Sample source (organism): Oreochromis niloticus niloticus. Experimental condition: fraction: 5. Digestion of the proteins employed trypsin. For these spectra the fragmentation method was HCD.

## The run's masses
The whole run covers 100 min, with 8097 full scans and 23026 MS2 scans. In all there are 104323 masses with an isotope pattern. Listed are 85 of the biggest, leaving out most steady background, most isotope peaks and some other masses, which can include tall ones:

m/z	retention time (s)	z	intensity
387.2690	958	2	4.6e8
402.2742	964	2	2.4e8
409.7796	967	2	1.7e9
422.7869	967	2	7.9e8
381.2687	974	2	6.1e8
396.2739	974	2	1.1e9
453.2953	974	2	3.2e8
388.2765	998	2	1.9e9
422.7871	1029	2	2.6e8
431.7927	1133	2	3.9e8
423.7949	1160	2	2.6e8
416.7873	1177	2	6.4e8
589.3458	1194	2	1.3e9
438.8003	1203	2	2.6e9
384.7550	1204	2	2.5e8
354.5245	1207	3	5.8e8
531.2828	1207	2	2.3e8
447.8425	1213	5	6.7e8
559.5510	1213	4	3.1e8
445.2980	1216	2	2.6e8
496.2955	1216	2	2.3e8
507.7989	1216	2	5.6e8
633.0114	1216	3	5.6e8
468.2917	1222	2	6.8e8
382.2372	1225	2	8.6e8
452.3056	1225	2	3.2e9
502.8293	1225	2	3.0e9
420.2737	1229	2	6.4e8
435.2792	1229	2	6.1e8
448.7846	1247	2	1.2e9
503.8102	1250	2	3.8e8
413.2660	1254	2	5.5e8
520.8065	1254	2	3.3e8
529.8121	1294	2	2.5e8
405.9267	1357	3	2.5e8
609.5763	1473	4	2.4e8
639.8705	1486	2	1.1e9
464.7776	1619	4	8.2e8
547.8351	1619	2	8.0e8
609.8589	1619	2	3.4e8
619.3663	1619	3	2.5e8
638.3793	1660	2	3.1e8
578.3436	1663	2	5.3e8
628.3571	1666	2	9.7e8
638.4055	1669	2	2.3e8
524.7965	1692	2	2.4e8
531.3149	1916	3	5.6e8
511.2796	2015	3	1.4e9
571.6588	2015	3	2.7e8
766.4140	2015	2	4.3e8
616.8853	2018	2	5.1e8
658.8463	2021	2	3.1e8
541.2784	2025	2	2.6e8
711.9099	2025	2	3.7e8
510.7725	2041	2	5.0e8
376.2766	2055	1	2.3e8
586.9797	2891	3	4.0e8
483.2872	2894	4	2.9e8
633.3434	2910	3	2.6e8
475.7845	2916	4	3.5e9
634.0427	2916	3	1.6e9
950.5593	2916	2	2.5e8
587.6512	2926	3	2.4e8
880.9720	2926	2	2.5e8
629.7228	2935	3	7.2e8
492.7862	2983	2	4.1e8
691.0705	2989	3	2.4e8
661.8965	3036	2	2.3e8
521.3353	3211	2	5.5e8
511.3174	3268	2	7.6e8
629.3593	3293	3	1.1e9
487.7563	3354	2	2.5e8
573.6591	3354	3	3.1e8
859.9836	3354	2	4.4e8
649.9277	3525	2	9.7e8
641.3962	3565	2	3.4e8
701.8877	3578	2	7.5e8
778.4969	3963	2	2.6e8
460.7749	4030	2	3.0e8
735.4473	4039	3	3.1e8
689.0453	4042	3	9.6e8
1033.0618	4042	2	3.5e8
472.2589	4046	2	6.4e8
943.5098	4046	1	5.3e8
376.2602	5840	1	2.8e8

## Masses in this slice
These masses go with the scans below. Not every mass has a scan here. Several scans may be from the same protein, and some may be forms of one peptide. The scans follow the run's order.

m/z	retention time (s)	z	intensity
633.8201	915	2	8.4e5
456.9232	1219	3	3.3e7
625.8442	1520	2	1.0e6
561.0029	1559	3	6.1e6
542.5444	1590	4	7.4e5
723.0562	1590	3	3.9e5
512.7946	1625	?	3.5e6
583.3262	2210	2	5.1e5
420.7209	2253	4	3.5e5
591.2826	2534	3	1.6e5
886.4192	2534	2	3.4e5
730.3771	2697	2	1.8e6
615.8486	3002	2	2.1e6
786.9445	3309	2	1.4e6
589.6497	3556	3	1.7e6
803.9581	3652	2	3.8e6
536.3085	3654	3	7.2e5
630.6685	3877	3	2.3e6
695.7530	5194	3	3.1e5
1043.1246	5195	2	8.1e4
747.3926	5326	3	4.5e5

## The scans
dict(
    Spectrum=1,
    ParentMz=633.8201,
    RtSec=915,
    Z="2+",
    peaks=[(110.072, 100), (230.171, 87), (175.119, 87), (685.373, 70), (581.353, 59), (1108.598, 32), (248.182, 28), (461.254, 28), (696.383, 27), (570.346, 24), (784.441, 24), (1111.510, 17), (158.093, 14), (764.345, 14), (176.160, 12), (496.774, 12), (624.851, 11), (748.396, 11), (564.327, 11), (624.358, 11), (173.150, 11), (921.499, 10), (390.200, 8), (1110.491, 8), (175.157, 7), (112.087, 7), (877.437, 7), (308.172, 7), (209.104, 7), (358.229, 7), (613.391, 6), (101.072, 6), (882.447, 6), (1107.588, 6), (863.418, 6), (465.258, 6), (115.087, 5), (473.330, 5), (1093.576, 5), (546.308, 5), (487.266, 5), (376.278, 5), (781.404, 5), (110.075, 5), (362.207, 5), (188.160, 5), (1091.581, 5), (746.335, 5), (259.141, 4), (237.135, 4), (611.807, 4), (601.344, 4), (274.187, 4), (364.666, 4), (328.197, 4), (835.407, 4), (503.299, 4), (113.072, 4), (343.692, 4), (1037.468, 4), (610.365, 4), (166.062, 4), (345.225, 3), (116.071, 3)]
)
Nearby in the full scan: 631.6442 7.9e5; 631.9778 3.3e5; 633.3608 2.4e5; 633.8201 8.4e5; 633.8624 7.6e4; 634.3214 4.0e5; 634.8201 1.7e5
Peptide call: (tmt)-C(cam)EGTSVQTR
Certainty: 80%
Runners-up: nothing close
Source protein: Thrombospondin-1 (THBS1, A0A669DCG3), if the peptide is right
Fragment annotation: 101.07 imm. Q, 112.09 imm. R-NH3, 158.09 y1-NH3, 175.12 y1, 230.17 tag ion, 259.14 y2-NH3, 362.21 a1, 390.20 b1, 503.30 y4, 746.34 b5-H2O, 748.40 y7, 764.35 b5, 863.42 b6, 877.44 y8

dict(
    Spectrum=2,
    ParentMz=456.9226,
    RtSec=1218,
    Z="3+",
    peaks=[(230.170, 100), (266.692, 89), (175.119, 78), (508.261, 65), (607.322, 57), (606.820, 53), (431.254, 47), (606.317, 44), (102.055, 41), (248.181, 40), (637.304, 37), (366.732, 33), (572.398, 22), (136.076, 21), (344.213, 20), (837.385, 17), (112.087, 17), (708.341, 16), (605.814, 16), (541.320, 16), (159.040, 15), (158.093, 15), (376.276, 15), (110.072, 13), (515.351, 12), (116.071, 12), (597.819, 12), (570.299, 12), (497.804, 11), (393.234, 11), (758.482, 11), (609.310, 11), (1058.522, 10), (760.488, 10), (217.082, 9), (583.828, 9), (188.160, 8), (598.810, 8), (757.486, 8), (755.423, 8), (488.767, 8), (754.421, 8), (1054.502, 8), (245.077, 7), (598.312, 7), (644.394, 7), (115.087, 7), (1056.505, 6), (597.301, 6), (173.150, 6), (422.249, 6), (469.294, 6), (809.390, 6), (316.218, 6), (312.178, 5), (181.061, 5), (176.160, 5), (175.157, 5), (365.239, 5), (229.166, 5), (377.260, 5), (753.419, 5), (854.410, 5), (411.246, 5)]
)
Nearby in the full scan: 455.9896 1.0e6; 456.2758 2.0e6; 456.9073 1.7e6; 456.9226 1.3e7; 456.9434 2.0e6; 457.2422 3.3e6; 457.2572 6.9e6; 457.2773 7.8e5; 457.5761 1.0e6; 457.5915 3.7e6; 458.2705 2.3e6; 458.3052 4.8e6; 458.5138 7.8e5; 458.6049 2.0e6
Peptide call: (tmt)-YDEAEK(tmt)R
Certainty: 99%
Runners-up: nothing close
Source protein: Eukaryotic translation elongation factor 1 delta a (guanine nucleotide exchange protein) (eef1da, I3JS42)
Fragment annotation: 102.06 imm. E, 112.09 imm. R-NH3, 136.08 imm. Y, 158.09 y1-NH3, 175.12 y1, 217.08 DE-CO internal, 230.17 tag ion, 245.08 DE internal, 266.69 y2++, 365.24 a1, 366.73 y4++, 393.23 b1, 422.25 y5-H2O++, 431.25 y5++, 488.77 y6++, 508.26 b2, 515.35 y2-NH3, 597.82 b6++, 609.31 a3, 637.30 b3, 644.39 y3-NH3, 708.34 b4, 809.39 a5, 837.39 b5

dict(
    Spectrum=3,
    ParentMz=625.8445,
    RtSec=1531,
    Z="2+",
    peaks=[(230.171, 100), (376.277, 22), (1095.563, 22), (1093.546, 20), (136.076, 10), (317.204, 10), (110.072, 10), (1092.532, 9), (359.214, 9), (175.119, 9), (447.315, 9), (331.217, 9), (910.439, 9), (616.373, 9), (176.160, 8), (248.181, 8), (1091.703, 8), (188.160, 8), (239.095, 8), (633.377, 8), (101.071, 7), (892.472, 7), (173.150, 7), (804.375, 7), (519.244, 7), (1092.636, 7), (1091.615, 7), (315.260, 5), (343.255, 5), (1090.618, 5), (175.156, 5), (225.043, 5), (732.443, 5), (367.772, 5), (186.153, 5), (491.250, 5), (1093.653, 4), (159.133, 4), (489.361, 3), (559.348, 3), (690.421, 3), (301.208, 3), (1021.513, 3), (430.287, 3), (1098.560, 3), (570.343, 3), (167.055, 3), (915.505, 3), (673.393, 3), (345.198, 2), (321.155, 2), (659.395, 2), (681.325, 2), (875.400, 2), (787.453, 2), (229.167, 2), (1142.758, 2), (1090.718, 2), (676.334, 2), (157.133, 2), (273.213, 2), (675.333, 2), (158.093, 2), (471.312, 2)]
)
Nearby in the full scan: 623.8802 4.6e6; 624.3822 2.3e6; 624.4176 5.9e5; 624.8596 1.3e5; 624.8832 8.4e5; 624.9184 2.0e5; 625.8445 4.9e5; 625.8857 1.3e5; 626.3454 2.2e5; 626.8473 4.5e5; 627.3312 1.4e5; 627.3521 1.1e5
Peptide call: (tmt)-EC(cam)VGEAK(tmt)
Certainty: 99%
Runners-up: nothing close
Source protein: Thrombospondin-1 (THBS1, A0A669DCG3)
Fragment annotation: 230.17 tag ion, 331.22 a1, 359.21 b1, 376.28 y1, 430.29 y2-NH3, 447.32 y2, 491.25 a2, 519.24 b2, 633.38 y4, 675.33 b4, 732.44 y5, 804.38 b5, 875.40 b6, 892.47 y6

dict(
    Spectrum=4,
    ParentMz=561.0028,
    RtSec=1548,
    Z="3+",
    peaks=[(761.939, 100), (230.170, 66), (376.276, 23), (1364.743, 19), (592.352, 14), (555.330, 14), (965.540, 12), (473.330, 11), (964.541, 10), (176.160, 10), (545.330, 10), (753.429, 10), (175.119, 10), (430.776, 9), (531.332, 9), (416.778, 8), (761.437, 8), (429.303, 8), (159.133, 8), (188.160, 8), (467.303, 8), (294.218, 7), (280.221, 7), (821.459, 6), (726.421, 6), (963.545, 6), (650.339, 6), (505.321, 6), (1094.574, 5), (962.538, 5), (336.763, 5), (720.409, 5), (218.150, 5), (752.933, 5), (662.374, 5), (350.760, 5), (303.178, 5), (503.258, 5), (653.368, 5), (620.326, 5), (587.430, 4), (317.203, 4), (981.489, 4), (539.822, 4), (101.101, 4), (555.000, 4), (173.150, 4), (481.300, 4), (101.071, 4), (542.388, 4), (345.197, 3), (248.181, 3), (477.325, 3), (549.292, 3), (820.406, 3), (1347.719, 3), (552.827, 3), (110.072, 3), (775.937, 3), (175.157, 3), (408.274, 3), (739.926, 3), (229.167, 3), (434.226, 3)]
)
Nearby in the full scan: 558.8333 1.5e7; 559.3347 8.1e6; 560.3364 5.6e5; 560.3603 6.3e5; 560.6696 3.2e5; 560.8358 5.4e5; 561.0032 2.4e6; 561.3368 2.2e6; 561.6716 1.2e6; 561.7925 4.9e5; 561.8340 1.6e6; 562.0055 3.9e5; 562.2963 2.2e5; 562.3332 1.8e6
Peptide call: (tmt)-K(tmt)LC(cam)TQSEK(tmt)
Certainty: 99%
Runners-up: nothing close
Source protein: Neuronal membrane glycoprotein M6-a (GPM6A, A0A669DYX8)
Fragment annotation: 101.07 imm. Q, 230.17 tag ion, 294.22 b1++, 350.76 b2++, 376.28 y1, 430.78 b3++, 481.30 b4++, 505.32 y2, 545.33 b5++, 555.00 parent-H2O+++, 555.33 parent-NH3+++, 587.43 b1, 592.35 y3, 653.37 b7++, 720.41 y4, 821.46 y5, 981.49 y6, 1094.57 y7

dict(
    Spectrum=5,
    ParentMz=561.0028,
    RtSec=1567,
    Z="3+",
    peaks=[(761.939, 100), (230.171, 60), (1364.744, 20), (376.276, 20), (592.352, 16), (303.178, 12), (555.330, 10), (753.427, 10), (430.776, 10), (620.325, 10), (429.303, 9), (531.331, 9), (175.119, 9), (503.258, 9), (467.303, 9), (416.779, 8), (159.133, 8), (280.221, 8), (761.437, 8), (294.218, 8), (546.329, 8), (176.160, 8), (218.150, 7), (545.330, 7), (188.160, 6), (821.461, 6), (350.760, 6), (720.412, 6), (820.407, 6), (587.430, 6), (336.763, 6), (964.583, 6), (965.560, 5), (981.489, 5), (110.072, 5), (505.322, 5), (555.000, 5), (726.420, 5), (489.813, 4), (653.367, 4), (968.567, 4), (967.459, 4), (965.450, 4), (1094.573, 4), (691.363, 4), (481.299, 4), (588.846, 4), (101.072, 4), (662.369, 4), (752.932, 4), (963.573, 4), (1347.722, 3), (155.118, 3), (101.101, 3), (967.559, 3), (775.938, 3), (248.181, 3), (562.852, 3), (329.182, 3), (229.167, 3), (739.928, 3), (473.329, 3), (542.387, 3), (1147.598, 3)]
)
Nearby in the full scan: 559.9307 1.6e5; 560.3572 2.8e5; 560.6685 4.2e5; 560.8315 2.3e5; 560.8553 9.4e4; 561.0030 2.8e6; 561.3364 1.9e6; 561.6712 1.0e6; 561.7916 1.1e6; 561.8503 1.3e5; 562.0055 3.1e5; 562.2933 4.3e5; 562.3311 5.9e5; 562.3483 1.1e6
Same precursor as scan 4 and at about the same time. Recurring here: that scan's b7++, y1, y2, y3, y4, y5, y6 and y7.
Peptide call: (tmt)-K(tmt)LC(cam)TQSEK(tmt)
Certainty: 99%
Runners-up: nothing close
Source protein: Neuronal membrane glycoprotein M6-a (GPM6A, A0A669DYX8)
Fragment annotation: 101.07 imm. Q, 230.17 tag ion, 294.22 b1++, 350.76 b2++, 376.28 y1, 430.78 b3++, 481.30 b4++, 505.32 y2, 545.33 b5++, 555.00 parent-H2O+++, 555.33 parent-NH3+++, 587.43 b1, 588.85 b6++, 592.35 y3, 653.37 b7++, 720.41 y4, 821.46 y5, 981.49 y6, 1094.57 y7

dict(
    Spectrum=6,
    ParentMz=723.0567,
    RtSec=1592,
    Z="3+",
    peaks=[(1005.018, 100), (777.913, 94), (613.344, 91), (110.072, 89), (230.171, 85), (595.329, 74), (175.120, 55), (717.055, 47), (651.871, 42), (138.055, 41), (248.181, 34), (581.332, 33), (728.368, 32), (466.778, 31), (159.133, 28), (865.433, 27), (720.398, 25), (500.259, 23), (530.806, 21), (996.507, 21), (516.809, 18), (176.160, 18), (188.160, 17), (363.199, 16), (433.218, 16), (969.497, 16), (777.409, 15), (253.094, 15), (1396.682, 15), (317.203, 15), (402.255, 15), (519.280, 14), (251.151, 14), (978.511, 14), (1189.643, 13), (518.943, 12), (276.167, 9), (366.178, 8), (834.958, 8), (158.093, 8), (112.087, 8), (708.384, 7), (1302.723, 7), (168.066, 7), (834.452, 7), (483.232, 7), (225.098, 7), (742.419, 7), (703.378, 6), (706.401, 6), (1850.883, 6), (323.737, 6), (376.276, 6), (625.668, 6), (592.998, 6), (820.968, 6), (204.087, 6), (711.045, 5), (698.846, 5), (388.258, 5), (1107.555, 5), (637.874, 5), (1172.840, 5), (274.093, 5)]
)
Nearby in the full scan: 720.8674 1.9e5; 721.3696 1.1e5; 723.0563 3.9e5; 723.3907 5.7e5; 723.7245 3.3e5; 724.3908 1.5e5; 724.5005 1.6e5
Peptide call: (tmt)-SK(tmt)EEQELHDIHSTR
Certainty: 99%
Runners-up: nothing close
Source protein: Neuronal membrane glycoprotein M6-a (GPM6A, A0A669DYX8)
Fragment annotation: 110.07 imm. H, 112.09 imm. R-NH3, 158.09 y1-NH3, 175.12 y1, 225.10 HS internal, 230.17 tag ion, 251.15 LH internal, 253.09 HD internal, 276.17 y2, 317.20 b1, 363.20 y3, 366.18 LHD internal, 402.26 b3++, 433.22 y7++, 466.78 b4++, 483.23 y4-NH3, 500.26 y4, 530.81 b5++, 595.33 b6++, 613.34 y5, 651.87 b7++, 717.06 parent-H2O+++, 720.40 b8++, 728.37 y6, 777.91 b9++, 834.45 b10++, 834.96 b10++ iso1, 865.43 y7, 978.51 y8, 1107.56 y9, 1189.64 b6, 1302.72 b7

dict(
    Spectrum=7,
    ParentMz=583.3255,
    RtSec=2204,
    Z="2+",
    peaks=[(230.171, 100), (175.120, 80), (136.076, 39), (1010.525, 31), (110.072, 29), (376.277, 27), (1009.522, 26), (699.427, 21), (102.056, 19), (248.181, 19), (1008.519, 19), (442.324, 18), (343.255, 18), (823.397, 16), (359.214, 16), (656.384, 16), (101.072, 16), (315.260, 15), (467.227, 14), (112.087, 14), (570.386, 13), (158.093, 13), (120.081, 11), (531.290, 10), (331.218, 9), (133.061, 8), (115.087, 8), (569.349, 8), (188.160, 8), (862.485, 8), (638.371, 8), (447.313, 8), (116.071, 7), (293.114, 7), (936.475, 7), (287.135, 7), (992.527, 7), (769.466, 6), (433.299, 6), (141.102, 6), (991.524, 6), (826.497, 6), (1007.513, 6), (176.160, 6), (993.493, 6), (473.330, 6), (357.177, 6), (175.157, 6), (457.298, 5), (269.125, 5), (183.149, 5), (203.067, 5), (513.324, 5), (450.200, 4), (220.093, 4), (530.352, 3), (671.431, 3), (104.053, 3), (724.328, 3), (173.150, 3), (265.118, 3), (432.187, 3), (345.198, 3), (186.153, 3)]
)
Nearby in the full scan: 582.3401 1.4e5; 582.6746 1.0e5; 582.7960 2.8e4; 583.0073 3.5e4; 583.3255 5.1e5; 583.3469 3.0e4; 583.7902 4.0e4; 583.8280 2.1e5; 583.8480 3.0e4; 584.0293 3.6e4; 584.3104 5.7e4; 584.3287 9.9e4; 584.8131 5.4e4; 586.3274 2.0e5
Peptide call: (tmt)-IVQEYER
Certainty: 99%
Runners-up: nothing close
Source protein: Stomatin (EPB72)-like 3b (stoml3b, I3JAX1)
Fragment annotation: 101.07 imm. Q, 102.06 imm. E, 112.09 imm. R-NH3, 136.08 imm. Y, 158.09 y1-NH3, 175.12 y1, 230.17 tag ion, 287.14 y2-NH3, 315.26 a1, 343.26 b1, 357.18 VQE internal, 442.32 b2, 450.20 y3-NH3, 467.23 y3, 570.39 b3, 671.43 a4, 699.43 b4, 724.33 y5, 823.40 y6, 862.49 b5, 991.52 b6, 992.53 b6 iso1

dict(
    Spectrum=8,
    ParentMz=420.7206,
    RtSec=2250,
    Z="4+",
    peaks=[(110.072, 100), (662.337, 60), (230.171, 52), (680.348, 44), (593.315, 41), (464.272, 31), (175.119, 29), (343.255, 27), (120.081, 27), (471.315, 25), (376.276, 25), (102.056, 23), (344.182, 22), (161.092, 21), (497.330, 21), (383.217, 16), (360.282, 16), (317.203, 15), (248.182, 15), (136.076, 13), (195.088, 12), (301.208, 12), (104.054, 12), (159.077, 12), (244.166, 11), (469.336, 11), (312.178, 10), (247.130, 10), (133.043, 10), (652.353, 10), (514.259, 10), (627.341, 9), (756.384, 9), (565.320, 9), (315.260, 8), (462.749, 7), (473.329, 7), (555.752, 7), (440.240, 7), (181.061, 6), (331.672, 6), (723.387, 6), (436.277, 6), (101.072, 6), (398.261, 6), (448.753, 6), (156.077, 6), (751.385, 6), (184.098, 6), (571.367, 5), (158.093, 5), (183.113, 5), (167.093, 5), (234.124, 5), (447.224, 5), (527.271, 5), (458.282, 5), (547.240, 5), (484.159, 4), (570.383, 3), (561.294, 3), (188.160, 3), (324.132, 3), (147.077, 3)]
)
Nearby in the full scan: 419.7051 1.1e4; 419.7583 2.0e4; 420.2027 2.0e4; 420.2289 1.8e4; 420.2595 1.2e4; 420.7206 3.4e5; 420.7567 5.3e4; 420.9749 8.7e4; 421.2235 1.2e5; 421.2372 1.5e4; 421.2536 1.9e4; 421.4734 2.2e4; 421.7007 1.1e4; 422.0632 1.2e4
Peptide call: (tmt)-LQVC(cam)GHELMAHR
Certainty: 90%
Runners-up: nothing close
Source protein: Influenza virus NS1A binding protein a (IVNS1ABP, I3JUM7)
Fragment annotation: 101.07 imm. Q, 102.06 imm. E, 104.05 imm. M, 110.07 imm. H, 133.04 imm. C(cam), 158.09 y1-NH3, 175.12 y1, 230.17 tag ion, 312.18 y2, 315.26 a1, 324.13 GHE internal, 343.26 b1, 383.22 y3, 447.22 y7++, 462.75 b6++, 471.32 b2, 484.16 C(cam)GHE internal, 514.26 y4, 527.27 b7++, 547.24 y9-NH3++, 555.75 y9++, 570.38 b3, 627.34 y5, 756.38 y6

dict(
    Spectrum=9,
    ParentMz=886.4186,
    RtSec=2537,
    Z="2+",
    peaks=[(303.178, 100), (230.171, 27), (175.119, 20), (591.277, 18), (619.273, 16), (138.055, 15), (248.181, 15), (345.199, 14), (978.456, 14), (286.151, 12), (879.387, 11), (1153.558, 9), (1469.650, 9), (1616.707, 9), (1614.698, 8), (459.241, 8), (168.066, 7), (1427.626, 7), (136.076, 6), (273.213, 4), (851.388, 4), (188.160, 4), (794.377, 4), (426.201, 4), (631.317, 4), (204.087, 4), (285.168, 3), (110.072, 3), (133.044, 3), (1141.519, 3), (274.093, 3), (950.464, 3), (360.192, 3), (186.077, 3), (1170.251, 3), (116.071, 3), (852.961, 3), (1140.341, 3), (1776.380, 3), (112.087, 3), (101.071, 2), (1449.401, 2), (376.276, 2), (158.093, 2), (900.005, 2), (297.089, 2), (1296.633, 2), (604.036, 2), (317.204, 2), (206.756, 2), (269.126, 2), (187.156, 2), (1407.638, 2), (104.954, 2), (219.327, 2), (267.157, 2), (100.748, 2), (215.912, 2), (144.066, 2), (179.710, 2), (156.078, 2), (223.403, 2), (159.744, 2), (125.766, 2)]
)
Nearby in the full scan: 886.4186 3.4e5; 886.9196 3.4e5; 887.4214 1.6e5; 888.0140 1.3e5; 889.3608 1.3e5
Peptide call: (tmt)-DNC(cam)PYVYNVDQR
Certainty: 99%
Runners-up: nothing close
Source protein: Thrombospondin-1 (THBS1, A0A669DCG3)
Fragment annotation: 101.07 imm. Q, 112.09 imm. R-NH3, 133.04 imm. C(cam), 136.08 imm. Y, 158.09 y1-NH3, 175.12 y1, 230.17 tag ion, 285.17 y2-H2O, 286.15 y2-NH3, 303.18 y2, 317.20 a1, 345.20 b1, 360.19 PYV internal, 426.20 YVY internal, 459.24 b2, 591.28 a3, 619.27 b3, 631.32 y5, 794.38 y6, 851.39 a5, 879.39 b5, 950.46 a6, 978.46 b6, 1141.52 b7, 1153.56 y9, 1427.63 y11, 1469.65 b10

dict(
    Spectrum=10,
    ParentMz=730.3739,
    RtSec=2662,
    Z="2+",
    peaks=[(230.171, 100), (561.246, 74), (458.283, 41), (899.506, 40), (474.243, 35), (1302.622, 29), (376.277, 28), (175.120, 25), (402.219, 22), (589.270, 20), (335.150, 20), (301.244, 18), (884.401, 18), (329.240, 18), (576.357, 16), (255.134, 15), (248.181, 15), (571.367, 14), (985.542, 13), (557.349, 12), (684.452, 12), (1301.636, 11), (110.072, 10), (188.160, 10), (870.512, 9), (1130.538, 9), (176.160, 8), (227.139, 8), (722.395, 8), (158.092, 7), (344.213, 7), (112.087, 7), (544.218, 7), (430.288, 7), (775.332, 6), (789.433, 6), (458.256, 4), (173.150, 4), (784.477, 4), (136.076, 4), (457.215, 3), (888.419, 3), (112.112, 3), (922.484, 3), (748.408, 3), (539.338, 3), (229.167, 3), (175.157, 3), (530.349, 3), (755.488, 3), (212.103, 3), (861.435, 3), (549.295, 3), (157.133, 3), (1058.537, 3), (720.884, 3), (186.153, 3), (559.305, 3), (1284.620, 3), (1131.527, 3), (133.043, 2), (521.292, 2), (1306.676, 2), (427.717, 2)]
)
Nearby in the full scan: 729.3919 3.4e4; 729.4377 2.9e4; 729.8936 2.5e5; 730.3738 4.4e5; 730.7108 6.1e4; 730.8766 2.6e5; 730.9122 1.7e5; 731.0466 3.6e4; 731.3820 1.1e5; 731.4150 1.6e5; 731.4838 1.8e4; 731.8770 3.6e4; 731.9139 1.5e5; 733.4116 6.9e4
Peptide call: (tmt)-VEVLNDPEC(cam)R
Certainty: 90%
Runners-up: nothing close
Source protein: Nucleoredoxin (nxn, I3K5Z6)
Fragment annotation: 112.09 imm. R-NH3, 133.04 imm. C(cam), 158.09 y1-NH3, 175.12 y1, 230.17 tag ion, 301.24 a1, 329.24 b1, 335.15 y2, 430.29 a2, 458.28 b2, 539.34 b3-H2O, 544.22 y4-NH3, 557.35 b3, 561.25 y4, 784.48 b5, 899.51 b6

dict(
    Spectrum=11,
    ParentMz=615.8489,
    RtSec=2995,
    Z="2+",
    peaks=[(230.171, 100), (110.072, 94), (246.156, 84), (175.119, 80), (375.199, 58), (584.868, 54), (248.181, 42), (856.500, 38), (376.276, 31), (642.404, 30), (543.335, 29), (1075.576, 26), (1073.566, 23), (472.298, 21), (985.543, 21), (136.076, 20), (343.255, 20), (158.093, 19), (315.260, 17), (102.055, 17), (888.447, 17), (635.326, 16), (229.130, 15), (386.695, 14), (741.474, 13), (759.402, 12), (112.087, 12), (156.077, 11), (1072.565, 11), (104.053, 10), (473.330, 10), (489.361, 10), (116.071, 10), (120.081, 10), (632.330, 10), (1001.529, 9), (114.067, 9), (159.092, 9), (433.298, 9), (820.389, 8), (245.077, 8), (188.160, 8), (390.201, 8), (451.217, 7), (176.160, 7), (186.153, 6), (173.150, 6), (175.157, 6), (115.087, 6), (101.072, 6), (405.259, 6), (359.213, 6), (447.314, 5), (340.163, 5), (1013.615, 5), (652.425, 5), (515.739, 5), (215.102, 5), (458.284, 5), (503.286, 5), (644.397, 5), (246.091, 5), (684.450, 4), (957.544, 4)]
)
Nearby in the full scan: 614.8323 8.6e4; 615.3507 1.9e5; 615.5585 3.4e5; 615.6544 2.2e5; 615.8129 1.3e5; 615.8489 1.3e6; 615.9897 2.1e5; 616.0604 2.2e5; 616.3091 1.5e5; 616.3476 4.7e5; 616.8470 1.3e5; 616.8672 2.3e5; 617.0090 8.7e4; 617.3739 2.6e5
Peptide call: (tmt)-LEAVVDEAR
Certainty: 99%
Runners-up: nothing close
Source protein: Signal transducer and activator of transcription (stat2, A0A669D6H9)
Fragment annotation: 102.06 imm. E, 112.09 imm. R-NH3, 158.09 y1-NH3, 175.12 y1, 229.13 y2-NH3, 230.17 tag ion, 246.16 y2, 315.26 a1, 343.26 b1, 375.20 y3, 472.30 b2, 543.34 b3, 642.40 b4, 741.47 b5, 759.40 y7, 856.50 b6, 888.45 y8, 957.54 a7, 985.54 b7

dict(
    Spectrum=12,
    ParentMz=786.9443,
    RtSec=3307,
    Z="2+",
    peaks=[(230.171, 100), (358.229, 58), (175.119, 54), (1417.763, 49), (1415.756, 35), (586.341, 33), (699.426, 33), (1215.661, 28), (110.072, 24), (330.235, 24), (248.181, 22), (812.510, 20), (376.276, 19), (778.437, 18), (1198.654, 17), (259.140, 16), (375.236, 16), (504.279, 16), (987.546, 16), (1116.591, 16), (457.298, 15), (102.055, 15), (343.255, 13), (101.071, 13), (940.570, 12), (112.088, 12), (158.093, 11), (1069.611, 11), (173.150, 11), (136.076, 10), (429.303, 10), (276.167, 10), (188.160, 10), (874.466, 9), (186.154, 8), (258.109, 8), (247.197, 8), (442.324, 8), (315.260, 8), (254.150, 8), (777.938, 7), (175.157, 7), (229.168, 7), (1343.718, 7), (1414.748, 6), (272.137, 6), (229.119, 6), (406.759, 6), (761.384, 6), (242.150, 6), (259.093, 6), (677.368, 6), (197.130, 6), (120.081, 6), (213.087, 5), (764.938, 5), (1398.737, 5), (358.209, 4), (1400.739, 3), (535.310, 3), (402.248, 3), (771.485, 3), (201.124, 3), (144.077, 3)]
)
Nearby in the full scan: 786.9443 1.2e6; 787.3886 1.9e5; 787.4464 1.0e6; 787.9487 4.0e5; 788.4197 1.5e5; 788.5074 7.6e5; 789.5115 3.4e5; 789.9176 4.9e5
Peptide call: (tmt)-QVELLQEEVTR
Certainty: 99%
Runners-up: nothing close
Source protein: Rho/Rac guanine nucleotide exchange factor 2 (ARHGEF2, I3IYQ6)
Fragment annotation: 101.07 imm. Q, 102.06 imm. E, 112.09 imm. R-NH3, 158.09 y1-NH3, 175.12 y1, 201.12 VT internal, 229.12 VE internal, 230.17 tag ion, 242.15 LQ internal, 258.11 QE internal, 259.09 EE internal, 259.14 y2-NH3, 276.17 y2, 330.24 a1, 358.21 y3-NH3, 358.23 b1, 375.24 y3, 429.30 a2, 457.30 b2, 504.28 y4, 586.34 b3, 699.43 b4, 761.38 y6, 777.94 parent-H2O++, 778.44 parent-NH3++, 812.51 b5, 874.47 y7, 940.57 b6, 987.55 y8, 1069.61 b7, 1116.59 y9, 1198.65 b8, 1215.66 y10

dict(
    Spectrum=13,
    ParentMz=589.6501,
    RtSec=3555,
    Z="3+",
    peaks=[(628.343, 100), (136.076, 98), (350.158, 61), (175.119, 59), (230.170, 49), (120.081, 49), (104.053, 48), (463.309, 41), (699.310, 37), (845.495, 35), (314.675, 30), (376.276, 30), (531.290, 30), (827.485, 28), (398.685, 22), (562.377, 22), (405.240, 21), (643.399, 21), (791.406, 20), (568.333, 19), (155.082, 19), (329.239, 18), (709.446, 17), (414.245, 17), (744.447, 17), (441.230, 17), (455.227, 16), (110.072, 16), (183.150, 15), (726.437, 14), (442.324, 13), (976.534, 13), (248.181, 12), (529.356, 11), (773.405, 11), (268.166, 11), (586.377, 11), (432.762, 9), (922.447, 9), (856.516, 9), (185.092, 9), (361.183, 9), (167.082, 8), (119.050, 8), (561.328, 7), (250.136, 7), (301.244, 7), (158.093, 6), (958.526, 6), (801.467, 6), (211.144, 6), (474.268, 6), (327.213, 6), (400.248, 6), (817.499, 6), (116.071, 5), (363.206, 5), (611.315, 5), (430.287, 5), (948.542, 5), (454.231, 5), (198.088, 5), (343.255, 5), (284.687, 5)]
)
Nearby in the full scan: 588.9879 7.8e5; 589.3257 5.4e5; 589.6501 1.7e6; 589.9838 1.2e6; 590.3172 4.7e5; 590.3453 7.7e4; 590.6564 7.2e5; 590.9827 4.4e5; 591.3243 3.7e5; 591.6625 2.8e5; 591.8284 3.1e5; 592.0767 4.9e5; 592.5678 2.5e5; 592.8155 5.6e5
Peptide call: unidentified

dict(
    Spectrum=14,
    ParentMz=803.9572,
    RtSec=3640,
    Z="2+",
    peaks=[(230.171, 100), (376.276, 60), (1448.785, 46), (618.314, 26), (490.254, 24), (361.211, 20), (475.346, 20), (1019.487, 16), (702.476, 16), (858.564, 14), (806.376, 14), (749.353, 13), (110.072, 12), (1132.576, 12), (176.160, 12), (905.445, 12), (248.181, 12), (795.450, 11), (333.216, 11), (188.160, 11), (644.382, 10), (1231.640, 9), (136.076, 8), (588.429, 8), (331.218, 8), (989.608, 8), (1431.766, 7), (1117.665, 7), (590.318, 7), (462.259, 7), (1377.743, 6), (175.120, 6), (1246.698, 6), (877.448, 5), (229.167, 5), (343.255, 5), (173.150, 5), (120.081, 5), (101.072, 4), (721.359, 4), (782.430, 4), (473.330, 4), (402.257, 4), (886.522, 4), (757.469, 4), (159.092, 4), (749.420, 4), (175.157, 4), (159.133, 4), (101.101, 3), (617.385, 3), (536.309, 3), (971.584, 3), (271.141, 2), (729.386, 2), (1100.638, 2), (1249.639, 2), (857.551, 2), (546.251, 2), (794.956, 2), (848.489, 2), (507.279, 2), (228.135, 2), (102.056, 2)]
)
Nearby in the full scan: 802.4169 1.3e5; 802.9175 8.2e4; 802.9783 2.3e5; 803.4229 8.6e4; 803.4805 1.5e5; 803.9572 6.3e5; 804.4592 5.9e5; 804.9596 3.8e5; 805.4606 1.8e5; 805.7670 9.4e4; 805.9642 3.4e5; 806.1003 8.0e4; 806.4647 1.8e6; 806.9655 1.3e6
Peptide call: (tmt)-MEQMGVNLVK(tmt)
Certainty: 99%
Runners-up: nothing close
Source protein: Cellular retinoic acid-binding protein 1 (FABP2, I3JKX5)
Fragment annotation: 101.07 imm. Q, 102.06 imm. E, 228.14 NL internal, 230.17 tag ion, 271.14 GVN internal, 333.22 a1, 361.21 b1, 376.28 y1, 462.26 a2, 475.35 y2, 490.25 b2, 588.43 y3, 590.32 a3, 618.31 b3, 702.48 y4, 721.36 a4, 749.35 b4, 794.96 parent-H2O++, 795.45 parent-NH3++, 806.38 b5, 858.56 y6, 877.45 a6, 905.45 b6, 989.61 y7, 1019.49 b7, 1100.64 y8-NH3, 1117.67 y8, 1132.58 b8, 1231.64 b9, 1246.70 y9

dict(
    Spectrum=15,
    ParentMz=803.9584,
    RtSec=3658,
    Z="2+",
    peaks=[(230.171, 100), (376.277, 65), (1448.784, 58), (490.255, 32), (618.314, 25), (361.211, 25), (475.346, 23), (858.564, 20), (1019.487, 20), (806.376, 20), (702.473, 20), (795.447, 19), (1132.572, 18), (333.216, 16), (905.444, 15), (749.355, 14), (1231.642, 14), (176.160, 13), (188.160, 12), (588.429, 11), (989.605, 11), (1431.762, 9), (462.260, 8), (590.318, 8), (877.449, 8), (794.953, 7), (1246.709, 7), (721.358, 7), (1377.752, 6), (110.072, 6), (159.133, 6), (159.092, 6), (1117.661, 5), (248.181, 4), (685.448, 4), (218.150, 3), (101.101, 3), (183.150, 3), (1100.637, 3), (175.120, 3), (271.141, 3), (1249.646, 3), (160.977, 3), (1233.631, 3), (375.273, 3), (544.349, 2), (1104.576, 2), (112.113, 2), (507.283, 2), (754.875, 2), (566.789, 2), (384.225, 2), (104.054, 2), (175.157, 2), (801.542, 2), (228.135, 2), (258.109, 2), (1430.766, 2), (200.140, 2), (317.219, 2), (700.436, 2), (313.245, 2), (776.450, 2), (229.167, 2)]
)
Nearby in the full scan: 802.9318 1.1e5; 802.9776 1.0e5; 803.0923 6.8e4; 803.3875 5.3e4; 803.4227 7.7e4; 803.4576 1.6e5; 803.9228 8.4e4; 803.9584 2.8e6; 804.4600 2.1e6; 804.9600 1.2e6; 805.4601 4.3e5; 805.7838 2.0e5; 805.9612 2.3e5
Same precursor as scan 14 and at about the same time. Shared peaks include that scan's y1, y2, y3, y4, y6, y7, y8 and y9.
Peptide call: (tmt)-MEQMGVNLVK(tmt)
Certainty: 99%
Runners-up: nothing close
Source protein: Cellular retinoic acid-binding protein 1 (FABP2, I3JKX5)
Fragment annotation: 104.05 imm. M, 200.14 NL-CO internal, 228.14 NL internal, 230.17 tag ion, 258.11 EQ internal, 271.14 GVN internal, 333.22 a1, 361.21 b1, 376.28 y1, 384.23 GVNL internal, 462.26 a2, 475.35 y2, 490.26 b2, 588.43 y3, 590.32 a3, 618.31 b3, 685.45 y4-NH3, 702.47 y4, 721.36 a4, 749.36 b4, 794.95 parent-H2O++, 795.45 parent-NH3++, 801.54 y5, 806.38 b5, 858.56 y6, 877.45 a6, 905.44 b6, 989.61 y7, 1019.49 b7, 1100.64 y8-NH3, 1104.58 a8, 1117.66 y8, 1132.57 b8, 1231.64 b9, 1246.71 y9

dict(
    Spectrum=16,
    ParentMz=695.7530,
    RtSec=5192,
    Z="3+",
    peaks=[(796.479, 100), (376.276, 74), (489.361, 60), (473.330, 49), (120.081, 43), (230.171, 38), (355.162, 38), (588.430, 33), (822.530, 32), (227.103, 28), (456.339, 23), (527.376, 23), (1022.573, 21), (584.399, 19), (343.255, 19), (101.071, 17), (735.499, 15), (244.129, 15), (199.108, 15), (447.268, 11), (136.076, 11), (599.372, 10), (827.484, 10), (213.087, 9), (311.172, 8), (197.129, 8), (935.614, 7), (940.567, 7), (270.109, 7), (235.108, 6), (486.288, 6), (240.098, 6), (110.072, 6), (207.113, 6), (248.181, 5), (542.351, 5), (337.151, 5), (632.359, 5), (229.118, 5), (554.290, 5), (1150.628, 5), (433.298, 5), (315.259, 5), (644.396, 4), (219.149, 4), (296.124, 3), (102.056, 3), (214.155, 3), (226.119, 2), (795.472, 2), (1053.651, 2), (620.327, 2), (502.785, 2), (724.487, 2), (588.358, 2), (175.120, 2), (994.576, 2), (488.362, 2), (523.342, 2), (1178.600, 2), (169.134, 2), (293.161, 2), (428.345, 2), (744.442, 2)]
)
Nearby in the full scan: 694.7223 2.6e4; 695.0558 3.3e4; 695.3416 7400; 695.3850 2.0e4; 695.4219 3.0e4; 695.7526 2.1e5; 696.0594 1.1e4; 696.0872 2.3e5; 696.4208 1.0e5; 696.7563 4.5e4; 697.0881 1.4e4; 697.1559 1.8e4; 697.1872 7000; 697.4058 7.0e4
Peptide call: (tmt)-LIAGPDPEQLSFVLK(tmt)
Certainty: 99%
Runners-up: nothing close
Source protein: Ras association domain family member 5 (RASSF5, A0A669ENA8)
Fragment annotation: 101.07 imm. Q, 102.06 imm. E, 120.08 imm. F, 199.11 PE-CO internal, 207.11 SF-CO internal, 213.09 PD internal, 226.12 AGP internal, 227.10 PE internal, 230.17 tag ion, 235.11 SF internal, 270.11 GPD internal, 315.26 a1, 337.15 PEQ-H2O internal, 343.26 b1, 355.16 PEQ internal, 376.28 y1, 428.35 a2, 456.34 b2, 489.36 y2, 527.38 b3, 584.40 b4, 588.43 y3, 735.50 y4, 796.48 b6, 822.53 y5, 935.61 y6, 994.58 a8, 1022.57 b8, 1150.63 b9

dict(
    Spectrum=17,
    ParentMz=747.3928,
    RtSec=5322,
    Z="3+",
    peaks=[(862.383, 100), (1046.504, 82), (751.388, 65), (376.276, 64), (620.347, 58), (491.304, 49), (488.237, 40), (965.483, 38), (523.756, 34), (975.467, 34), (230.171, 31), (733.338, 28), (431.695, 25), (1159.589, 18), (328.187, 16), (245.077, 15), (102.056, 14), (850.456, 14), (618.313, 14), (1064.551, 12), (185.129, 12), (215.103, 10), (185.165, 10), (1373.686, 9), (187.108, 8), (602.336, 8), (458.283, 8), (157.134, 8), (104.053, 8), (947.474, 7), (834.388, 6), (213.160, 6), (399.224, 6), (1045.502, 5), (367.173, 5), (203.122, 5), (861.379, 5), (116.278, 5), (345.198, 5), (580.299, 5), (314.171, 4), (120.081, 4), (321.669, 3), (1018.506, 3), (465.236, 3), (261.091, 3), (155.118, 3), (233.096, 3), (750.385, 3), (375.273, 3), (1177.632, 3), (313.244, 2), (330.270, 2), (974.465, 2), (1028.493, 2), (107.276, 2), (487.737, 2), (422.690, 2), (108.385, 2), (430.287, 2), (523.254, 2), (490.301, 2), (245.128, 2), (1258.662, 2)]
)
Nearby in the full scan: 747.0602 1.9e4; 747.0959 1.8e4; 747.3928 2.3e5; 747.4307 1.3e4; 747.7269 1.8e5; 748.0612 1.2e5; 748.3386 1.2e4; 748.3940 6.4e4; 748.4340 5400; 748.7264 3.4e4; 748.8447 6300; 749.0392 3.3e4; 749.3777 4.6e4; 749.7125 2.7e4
Peptide call: unidentified

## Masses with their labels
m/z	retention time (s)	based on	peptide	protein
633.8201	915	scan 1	(tmt)-C(cam)EGTSVQTR (uncertain)	THBS1, if the peptide is right
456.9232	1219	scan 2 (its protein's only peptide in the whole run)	(tmt)-YDEAEK(tmt)R	eef1da (rests on one peptide)
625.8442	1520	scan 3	(tmt)-EC(cam)VGEAK(tmt)	THBS1
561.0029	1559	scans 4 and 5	(tmt)-K(tmt)LC(cam)TQSEK(tmt)	GPM6A
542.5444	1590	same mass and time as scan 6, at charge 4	(tmt)-SK(tmt)EEQELHDIHSTR	GPM6A
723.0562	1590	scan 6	(tmt)-SK(tmt)EEQELHDIHSTR	GPM6A
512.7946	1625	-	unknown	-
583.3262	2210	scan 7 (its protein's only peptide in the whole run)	(tmt)-IVQEYER	stoml3b (rests on one peptide)
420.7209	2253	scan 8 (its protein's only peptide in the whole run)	(tmt)-LQVC(cam)GHELMAHR	IVNS1ABP (rests on one peptide)
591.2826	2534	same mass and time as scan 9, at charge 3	(tmt)-DNC(cam)PYVYNVDQR	THBS1
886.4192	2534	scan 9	(tmt)-DNC(cam)PYVYNVDQR	THBS1
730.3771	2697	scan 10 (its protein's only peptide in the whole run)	(tmt)-VEVLNDPEC(cam)R	nxn (rests on one peptide)
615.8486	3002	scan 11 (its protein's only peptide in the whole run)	(tmt)-LEAVVDEAR	stat2 (rests on one peptide)
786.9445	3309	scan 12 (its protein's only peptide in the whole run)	(tmt)-QVELLQEEVTR	ARHGEF2 (rests on one peptide)
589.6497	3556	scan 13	unknown	-
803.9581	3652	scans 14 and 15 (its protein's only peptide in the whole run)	(tmt)-MEQMGVNLVK(tmt)	FABP2 (rests on one peptide)
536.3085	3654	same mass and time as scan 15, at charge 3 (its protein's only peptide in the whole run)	(tmt)-MEQMGVNLVK(tmt)	FABP2 (rests on one peptide)
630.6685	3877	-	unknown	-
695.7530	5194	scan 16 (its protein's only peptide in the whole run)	(tmt)-LIAGPDPEQLSFVLK(tmt)	RASSF5 (rests on one peptide)
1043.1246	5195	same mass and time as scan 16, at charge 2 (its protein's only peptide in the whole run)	(tmt)-LIAGPDPEQLSFVLK(tmt)	RASSF5 (rests on one peptide)
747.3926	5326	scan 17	unknown	-

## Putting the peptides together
- Scans 3 and 9: 2 peptides of Thrombospondin-1 (THBS1, A0A669DCG3). These scans cover residues 546-552 and 827-838 of its 1186 residues. Scan 1 may belong here too.
- Scans 4, 5 and 6: 2 peptides of Neuronal membrane glycoprotein M6-a (GPM6A, A0A669DYX8). These scans cover residues 226-233 and 292-305 of its 314 residues.